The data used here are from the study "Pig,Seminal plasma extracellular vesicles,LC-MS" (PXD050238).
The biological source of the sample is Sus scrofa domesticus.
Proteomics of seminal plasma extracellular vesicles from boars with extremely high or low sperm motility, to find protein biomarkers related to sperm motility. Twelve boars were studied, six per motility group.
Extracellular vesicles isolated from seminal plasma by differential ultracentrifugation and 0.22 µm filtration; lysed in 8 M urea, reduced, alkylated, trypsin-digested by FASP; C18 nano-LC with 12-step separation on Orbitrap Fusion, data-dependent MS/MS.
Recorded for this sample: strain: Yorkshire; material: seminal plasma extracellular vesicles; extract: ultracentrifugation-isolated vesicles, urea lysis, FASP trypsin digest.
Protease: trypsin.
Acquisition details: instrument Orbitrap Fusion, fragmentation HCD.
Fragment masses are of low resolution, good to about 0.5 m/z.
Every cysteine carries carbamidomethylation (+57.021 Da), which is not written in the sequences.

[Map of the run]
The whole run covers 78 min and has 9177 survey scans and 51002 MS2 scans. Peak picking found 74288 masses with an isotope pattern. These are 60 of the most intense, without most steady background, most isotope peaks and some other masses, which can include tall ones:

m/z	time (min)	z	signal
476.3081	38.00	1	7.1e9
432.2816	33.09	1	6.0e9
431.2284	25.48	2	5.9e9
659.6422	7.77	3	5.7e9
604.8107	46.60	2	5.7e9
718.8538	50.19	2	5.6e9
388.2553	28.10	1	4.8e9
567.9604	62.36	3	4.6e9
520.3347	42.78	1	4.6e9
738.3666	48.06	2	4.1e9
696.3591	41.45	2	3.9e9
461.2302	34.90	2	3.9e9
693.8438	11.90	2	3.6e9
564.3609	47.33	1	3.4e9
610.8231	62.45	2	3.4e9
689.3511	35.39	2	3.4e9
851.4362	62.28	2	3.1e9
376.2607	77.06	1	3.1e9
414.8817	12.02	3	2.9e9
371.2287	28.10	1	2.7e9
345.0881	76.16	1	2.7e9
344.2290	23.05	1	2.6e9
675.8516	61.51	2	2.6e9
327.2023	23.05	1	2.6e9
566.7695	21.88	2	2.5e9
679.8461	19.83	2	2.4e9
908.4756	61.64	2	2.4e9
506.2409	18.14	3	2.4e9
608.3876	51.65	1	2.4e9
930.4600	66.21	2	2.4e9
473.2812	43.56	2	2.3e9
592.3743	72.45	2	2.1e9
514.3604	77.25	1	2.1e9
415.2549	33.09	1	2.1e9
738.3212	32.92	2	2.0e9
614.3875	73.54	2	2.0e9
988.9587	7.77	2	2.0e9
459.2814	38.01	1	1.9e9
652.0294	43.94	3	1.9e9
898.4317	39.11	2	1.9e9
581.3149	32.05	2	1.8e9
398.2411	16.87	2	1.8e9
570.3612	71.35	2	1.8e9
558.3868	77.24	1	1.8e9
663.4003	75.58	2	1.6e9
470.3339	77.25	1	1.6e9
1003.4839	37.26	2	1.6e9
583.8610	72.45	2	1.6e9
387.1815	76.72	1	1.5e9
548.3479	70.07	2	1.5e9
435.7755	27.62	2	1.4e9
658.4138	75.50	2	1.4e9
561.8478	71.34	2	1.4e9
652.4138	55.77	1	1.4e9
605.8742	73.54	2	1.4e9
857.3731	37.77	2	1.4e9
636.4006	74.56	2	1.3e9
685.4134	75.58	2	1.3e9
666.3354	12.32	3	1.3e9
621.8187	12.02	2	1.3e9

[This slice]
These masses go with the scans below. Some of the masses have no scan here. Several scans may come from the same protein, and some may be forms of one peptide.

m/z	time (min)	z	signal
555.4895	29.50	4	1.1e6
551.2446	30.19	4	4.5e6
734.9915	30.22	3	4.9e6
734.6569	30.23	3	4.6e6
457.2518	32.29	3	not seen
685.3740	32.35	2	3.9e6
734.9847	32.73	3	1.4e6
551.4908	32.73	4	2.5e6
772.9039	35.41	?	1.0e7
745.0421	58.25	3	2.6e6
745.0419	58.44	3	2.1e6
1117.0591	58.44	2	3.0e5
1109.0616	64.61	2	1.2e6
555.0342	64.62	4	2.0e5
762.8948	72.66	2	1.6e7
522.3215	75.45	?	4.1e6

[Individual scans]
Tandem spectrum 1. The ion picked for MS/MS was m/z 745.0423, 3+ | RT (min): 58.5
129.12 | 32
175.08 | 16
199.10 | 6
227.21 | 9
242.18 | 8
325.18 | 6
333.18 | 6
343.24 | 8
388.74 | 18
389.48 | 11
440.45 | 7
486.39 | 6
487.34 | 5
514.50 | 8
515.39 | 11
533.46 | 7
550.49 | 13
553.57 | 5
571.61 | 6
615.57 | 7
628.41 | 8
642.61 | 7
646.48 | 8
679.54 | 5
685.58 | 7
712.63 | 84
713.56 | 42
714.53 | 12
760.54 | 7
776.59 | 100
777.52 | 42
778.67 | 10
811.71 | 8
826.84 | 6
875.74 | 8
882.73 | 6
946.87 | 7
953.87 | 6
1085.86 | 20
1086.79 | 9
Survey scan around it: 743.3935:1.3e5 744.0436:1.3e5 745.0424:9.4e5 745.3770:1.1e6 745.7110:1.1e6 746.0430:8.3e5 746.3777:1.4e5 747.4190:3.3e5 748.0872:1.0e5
Ion assignments:
- y1, 175.08
- y4, 550.49
- y5, 679.54
- y6, 776.59
- y6^2, 388.74
- y7, 875.74
- y8, 946.87
- b3, 333.18
- b6, 646.48
- b10, 1085.86
- b5-H2O, 515.39
- b6-H2O, 628.41
- y6 iso1, 777.52
- b10 iso1, 1086.79
Candidates, best first:
* GDCTVLKPTLMAAVPEIM(ox)DR [99%]

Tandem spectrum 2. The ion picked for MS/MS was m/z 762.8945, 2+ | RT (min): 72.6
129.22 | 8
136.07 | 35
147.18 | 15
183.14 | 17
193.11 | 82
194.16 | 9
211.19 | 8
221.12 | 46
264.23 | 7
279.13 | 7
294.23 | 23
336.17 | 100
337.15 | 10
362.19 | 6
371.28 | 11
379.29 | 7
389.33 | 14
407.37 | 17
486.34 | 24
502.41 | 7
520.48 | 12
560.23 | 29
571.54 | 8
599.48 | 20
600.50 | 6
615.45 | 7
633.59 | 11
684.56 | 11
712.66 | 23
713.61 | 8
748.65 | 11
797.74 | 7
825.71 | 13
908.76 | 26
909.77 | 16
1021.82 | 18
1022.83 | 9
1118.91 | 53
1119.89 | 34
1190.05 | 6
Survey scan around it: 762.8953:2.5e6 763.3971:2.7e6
Ion assignments:
- y1, 147.18
- y2, 294.23
- y4, 520.48
- y5, 633.59
- y6, 748.65
- y7, 908.76
- y8, 1021.82
- y9, 1118.91
- y9^2, 560.23
- y10, 1190.05
- b2, 221.12
- b3, 336.17
- y1-H2O, 129.22
- y4-H2O, 502.41
- y5-H2O, 615.45
- b5-H2O, 486.34
- b6-H2O, 599.48
- a2, 193.11
- a4, 379.29
- b4-H2O or y3-H2O, 389.33
- y3 or b4, 407.37
- immonium Y, 136.07
- b6-H2O iso1, 600.50
- y7 iso1, 909.77
- y8 iso1, 1022.83
- y9 iso1, 1119.89
Candidates, best first:
* GYDAPLCN(deam)LLLFK [99%]

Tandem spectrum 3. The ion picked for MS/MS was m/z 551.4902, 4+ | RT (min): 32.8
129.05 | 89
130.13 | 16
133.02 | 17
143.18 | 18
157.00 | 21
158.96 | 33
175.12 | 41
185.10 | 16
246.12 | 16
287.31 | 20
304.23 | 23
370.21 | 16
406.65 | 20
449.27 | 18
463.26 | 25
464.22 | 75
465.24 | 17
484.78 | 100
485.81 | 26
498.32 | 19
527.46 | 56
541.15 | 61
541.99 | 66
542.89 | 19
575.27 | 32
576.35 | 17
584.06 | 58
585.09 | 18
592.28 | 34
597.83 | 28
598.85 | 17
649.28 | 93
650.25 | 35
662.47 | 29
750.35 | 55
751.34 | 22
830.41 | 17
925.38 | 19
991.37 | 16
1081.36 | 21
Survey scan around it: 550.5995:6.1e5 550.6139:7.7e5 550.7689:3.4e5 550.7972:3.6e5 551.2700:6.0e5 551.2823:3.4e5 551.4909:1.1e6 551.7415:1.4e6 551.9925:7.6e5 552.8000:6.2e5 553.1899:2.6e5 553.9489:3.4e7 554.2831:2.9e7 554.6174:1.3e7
Ion assignments:
- y1, 175.12
- y2, 304.23
- y3, 464.22
- y4, 592.28
- y5, 649.28
- y6, 750.35
- b8^2, 484.78
- b9, 1081.36
- b9^2, 541.15
- b10^2, 597.83
- y9-H2O, 991.37
- a2, 129.05
- b2 or y1-H2O, 157.00
- y3 iso1, 465.24
- y5 iso1, 650.25
- y6 iso1, 751.34
Candidates, best first:
* GVMMHHCN(deam)LIAGMTGQCER [90%]

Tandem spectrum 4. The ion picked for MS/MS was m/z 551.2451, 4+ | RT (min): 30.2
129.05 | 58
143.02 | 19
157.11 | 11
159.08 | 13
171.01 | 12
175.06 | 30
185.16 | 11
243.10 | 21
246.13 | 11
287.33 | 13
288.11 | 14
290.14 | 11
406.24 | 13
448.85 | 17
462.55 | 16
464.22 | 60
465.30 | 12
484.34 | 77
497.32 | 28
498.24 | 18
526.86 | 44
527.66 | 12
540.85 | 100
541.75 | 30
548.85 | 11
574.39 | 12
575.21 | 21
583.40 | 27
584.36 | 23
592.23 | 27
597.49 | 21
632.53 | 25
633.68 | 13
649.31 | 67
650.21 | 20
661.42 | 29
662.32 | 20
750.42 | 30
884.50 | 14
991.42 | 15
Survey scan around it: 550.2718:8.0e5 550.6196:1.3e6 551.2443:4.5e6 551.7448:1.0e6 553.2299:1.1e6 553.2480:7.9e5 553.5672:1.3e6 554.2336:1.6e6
Against scan 3, the neutral mass is about 0.98 Da lighter. The peaks in common include that scan's b8^2, b9^2, b10^2, y1, y3, y4, y5 and y6.
Ion assignments:
- y1, 175.06
- y3, 464.22
- y4, 592.23
- y5, 649.31
- y6, 750.42
- b2, 157.11
- b3, 288.11
- b8^2, 484.34
- b9^2, 540.85
- b10^2, 597.49
- b12^2, 661.42
- y4-NH3, 575.21
- y9-H2O, 991.42
- a2, 129.05
- y3 iso1, 465.30
- y5 iso1, 650.21
Candidates, best first:
* GVMMHHCNLIAGMTGQCER [99%]

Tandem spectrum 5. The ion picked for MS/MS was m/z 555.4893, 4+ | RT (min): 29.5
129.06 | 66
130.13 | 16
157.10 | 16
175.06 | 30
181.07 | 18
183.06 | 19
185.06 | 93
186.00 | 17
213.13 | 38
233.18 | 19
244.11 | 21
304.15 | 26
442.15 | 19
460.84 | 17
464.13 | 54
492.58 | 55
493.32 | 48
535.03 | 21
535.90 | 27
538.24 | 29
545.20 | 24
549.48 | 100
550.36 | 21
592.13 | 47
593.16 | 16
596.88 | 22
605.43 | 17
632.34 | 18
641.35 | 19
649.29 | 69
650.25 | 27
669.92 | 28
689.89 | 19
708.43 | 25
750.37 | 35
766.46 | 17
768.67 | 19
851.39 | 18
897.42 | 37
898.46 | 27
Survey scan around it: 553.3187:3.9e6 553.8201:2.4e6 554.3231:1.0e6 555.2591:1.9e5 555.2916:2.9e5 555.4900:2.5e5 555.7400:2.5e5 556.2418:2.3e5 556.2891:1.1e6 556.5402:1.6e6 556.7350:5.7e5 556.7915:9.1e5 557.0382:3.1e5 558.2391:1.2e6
Ion assignments:
- y1, 175.06
- y3, 464.13
- y4, 592.13
- y5, 649.29
- y6, 750.37
- b2, 157.10
- b8^2, 492.58
- b9^2, 549.48
- b11^2, 641.35
- b12^2, 669.92
- b7-H2O, 851.39
- b10-H2O^2, 596.88
- a2, 129.06
- y2 or b3, 304.15
- y4 iso1, 593.16
- y5 iso1, 650.25
Candidates, best first:
* GVM(ox)MHHCN(deam)LIAGMTGQCER [45%]
* GVMM(ox)HHCN(deam)LIAGMTGQCER [45%]
These differ only in where the modification sits.

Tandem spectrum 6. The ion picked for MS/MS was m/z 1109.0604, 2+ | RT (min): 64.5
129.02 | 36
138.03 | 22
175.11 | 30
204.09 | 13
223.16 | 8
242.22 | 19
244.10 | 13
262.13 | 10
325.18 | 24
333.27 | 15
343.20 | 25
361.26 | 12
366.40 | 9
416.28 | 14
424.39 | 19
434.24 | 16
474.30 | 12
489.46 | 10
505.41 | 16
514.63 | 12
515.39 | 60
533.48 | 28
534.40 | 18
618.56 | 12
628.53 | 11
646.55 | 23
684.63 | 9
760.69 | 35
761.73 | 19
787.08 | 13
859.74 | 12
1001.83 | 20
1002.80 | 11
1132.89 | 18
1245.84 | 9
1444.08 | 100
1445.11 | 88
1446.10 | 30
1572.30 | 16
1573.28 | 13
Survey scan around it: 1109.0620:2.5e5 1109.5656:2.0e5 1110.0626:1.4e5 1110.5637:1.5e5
Compared with scan 1, the neutral mass is about 16.00 Da lighter. Recurring here: that scan's b3, b6 and y1. Shifted by that mass: that scan's y6 to 760.69, y7 to 859.74.
Ion assignments:
- y1, 175.11
- y6, 760.69
- y7, 859.74
- y9, 1001.83
- y10, 1132.89
- y11, 1245.84
- y13, 1444.08
- y14, 1572.30
- b3, 333.27
- b4, 434.24
- b5, 533.48
- b6, 646.55
- b4-H2O, 416.28
- b5-H2O, 515.39
- b6-H2O, 628.53
- a5, 505.41
- a6, 618.56
- y6 iso1, 761.73
- y9 iso1, 1002.80
- y13 iso1, 1445.11
- y14 iso1, 1573.28
Candidates, best first:
* GDCTVLKPTLMAAVPEIMDR [99%]

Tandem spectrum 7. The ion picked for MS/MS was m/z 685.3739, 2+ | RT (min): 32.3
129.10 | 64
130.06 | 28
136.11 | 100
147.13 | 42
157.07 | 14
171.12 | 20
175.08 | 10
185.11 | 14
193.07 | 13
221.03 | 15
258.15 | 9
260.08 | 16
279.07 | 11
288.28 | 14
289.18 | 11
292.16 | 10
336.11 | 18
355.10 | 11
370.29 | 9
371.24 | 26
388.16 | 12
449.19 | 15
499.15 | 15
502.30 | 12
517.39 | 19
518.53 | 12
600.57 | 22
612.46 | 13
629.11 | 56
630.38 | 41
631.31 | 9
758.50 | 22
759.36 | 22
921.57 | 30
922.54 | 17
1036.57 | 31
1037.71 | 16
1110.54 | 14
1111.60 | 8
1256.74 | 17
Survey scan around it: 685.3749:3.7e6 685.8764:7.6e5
Ion assignments:
- y1, 147.13
- y2, 260.08
- y3, 388.16
- y4, 517.39
- y5, 630.38
- y6, 758.50
- y7, 921.57
- y8, 1036.57
- y9^2, 600.57
- y10, 1256.74
- y10^2, 629.11
- b2, 171.12
- b4, 449.19
- b9, 1110.54
- y1-H2O, 129.10
- y3-H2O, 370.29
- immonium Y, 136.11
- y5 iso1, 631.31
- y7 iso1, 922.54
- y8 iso1, 1037.71
- b9 iso1, 1111.60
Candidates, best first:
* IGYDYKLEQIK [99%]

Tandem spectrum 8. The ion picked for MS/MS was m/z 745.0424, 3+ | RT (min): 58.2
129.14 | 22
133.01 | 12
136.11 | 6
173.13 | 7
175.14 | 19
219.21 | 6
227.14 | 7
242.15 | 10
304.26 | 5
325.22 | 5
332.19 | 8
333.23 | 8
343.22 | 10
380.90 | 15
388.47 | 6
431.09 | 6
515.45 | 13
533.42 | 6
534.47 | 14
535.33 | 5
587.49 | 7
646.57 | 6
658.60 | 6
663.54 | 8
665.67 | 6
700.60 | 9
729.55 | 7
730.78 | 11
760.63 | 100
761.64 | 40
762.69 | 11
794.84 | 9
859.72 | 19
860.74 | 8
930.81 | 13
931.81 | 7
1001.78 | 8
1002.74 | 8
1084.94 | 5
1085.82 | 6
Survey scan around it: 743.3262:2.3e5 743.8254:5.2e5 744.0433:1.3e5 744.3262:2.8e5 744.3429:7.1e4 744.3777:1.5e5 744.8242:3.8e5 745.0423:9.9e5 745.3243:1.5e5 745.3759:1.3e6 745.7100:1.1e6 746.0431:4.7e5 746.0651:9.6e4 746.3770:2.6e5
The same precursor as scan 1 and at about the same time. A modification may sit on another residue here, which would move the fragments between the two sites. Shared peaks include scan 1's b3, b10 and y1.
Ion assignments:
- y1, 175.14
- y4, 534.47
- y5, 663.54
- y6, 760.63
- y6^2, 380.90
- y7, 859.72
- y8, 930.81
- y9, 1001.78
- y13^2, 730.78
- y14^2, 794.84
- b2, 173.13
- b3, 333.23
- b5, 533.42
- b10, 1085.82
- b5-H2O, 515.45
- y4 iso1, 535.33
- y6 iso1, 761.64
- y7 iso1, 860.74
- y8 iso1, 931.81
Candidates, best first:
* GDCTVLKPTLM(ox)AAVPEIMDR [99%]

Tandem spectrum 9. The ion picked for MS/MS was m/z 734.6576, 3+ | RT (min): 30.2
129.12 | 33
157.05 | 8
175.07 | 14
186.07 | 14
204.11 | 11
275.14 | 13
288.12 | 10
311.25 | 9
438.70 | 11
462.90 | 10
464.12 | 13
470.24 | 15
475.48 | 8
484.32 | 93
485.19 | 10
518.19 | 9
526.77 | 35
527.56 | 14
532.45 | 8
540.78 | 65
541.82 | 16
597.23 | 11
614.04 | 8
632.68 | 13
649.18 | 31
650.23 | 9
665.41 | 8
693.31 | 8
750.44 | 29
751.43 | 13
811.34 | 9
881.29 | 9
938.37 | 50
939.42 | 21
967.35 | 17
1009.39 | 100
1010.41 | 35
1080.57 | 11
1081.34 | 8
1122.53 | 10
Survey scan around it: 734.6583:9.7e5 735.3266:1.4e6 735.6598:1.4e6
The same neutral mass as scan 4, in a different charge state and at about the same time. Recurring here: that scan's b3, b8^2, b9^2, b10^2, y1, y3, y5 and y6.
Ion assignments:
- y1, 175.07
- y3, 464.12
- y5, 649.18
- y6, 750.44
- y7, 881.29
- y8, 938.37
- y9, 1009.39
- y10, 1122.53
- b2, 157.05
- b3, 288.12
- b6, 693.31
- b8, 967.35
- b8^2, 484.32
- b9, 1080.57
- b9^2, 540.78
- b10^2, 597.23
- b11^2, 632.68
- a2, 129.12
- y5 iso1, 650.23
- y6 iso1, 751.43
- y8 iso1, 939.42
- y9 iso1, 1010.41
Candidates, best first:
* GVMMHHCNLIAGMTGQCER [99%]

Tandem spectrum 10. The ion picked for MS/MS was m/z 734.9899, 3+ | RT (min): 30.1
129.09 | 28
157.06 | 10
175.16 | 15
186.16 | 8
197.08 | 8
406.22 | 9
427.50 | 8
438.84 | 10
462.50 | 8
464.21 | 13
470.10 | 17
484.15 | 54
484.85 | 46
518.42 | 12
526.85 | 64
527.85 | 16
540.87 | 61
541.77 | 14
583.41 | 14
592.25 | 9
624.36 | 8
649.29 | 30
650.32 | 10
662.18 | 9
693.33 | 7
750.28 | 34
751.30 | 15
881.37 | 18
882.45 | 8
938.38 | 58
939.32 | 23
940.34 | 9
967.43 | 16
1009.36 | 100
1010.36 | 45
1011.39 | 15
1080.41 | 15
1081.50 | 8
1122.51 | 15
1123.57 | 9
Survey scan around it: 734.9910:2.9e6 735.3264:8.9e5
Ion assignments:
- y1, 175.16
- y3, 464.21
- y4, 592.25
- y5, 649.29
- y6, 750.28
- y7, 881.37
- y8, 938.38
- y9, 1009.36
- y10, 1122.51
- b2, 157.06
- b6, 693.33
- b7^2, 427.50
- b8, 967.43
- b8^2, 484.15
- b9, 1080.41
- b9^2, 540.87
- a2, 129.09
- y5 iso1, 650.32
- y6 iso1, 751.30
- y7 iso1, 882.45
- y8 iso1, 939.32
- y9 iso1, 1010.36
- b9 iso1, 1081.50
- y10 iso1, 1123.57
Candidates, best first:
* GVMMHHCNLIAGMTGQCER selected as M+1 [99%]

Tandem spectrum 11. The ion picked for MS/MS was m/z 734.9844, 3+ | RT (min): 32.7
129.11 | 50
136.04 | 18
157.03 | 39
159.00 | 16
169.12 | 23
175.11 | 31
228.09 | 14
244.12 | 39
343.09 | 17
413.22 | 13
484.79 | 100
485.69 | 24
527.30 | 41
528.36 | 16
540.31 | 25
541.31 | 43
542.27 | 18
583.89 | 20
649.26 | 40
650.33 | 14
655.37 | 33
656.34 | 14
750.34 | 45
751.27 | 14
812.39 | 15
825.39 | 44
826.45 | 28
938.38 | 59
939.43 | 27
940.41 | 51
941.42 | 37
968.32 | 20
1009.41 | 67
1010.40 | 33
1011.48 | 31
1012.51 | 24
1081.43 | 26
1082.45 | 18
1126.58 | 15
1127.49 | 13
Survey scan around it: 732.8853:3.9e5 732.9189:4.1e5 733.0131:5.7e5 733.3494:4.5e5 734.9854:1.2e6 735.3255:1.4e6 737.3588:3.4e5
Same neutral mass as scan 3, at another charge and at about the same time. The peaks in common include scan 3's b8^2, b9, b9^2, y1, y5 and y6.
Ion assignments:
- y1, 175.11
- y5, 649.26
- y6, 750.34
- y8, 938.38
- y9, 1009.41
- b2, 157.03
- b8, 968.32
- b8^2, 484.79
- b9, 1081.43
- b9^2, 541.31
- a2, 129.11
- y5 iso1, 650.33
- y6 iso1, 751.27
- y8 iso1, 939.43
- y9 iso1, 1010.40
- b9 iso1, 1082.45
Candidates, best first:
* GVMMHHCN(deam)LIAGMTGQCER [85%]
* another sequence or form [15%]

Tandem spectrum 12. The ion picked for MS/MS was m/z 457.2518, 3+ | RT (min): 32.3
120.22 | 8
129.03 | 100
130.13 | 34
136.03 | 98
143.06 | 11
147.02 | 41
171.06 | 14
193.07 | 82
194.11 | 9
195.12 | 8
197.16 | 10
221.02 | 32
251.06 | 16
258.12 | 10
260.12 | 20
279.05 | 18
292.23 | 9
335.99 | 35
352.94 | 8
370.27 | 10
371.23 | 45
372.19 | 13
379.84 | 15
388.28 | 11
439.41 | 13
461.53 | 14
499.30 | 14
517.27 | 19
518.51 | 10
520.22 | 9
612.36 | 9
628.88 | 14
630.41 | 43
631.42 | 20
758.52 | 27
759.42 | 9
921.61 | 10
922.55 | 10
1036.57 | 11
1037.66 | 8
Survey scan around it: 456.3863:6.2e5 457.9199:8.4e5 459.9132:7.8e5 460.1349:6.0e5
Same neutral mass as scan 7, at another charge and at about the same time. Shared peaks include scan 7's y2, y3, y4, y5, y6, y7, y8 and y10^2.
Ion assignments:
- y1, 147.02
- y2, 260.12
- y3, 388.28
- y4, 517.27
- y5, 630.41
- y6, 758.52
- y6^2, 379.84
- y7, 921.61
- y7^2, 461.53
- y8, 1036.57
- y10^2, 628.88
- b2, 171.06
- y1-H2O, 129.03
- y3-H2O, 370.27
- y4-H2O, 499.30
- a2, 143.06
- immonium Y, 136.03
- y5 iso1, 631.42
- y6 iso1, 759.42
- y8 iso1, 1037.66
Candidates, best first:
* IGYDYKLEQIK [99%]

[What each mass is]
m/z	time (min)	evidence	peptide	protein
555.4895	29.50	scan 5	GVM(ox)MHHCN(deam)LIAGMTGQCER (site uncertain)	ACSL4
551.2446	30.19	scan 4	GVMMHHCNLIAGMTGQCER	ACSL4
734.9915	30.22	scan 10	GVMMHHCNLIAGMTGQCER selected as M+1	ACSL4
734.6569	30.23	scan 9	GVMMHHCNLIAGMTGQCER	ACSL4
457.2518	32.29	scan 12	IGYDYKLEQIK	ACSL4
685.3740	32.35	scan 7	IGYDYKLEQIK	ACSL4
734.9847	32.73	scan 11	GVMMHHCN(deam)LIAGMTGQCER	ACSL4
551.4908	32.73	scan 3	GVMMHHCN(deam)LIAGMTGQCER	ACSL4
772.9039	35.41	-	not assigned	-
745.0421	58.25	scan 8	GDCTVLKPTLM(ox)AAVPEIMDR	ACSL4
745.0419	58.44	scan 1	GDCTVLKPTLMAAVPEIM(ox)DR	ACSL4
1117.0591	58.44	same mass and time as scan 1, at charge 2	GDCTVLKPTLMAAVPEIM(ox)DR	ACSL4
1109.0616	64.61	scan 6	GDCTVLKPTLMAAVPEIMDR	ACSL4
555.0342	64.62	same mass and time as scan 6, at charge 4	GDCTVLKPTLMAAVPEIMDR	ACSL4
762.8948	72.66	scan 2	GYDAPLCN(deam)LLLFK	ACSL4
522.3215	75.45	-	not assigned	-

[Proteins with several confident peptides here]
- Scans 1, 2, 3, 4, 5, 6, 7, 8, 9, 10, 11 and 12: 4 peptides of long-chain-fatty-acid--CoA ligase (ACSL4, A0A0B8RW50). These scans cover residues 246-264, 320-339, 361-371 and 373-385 of its 670 residues.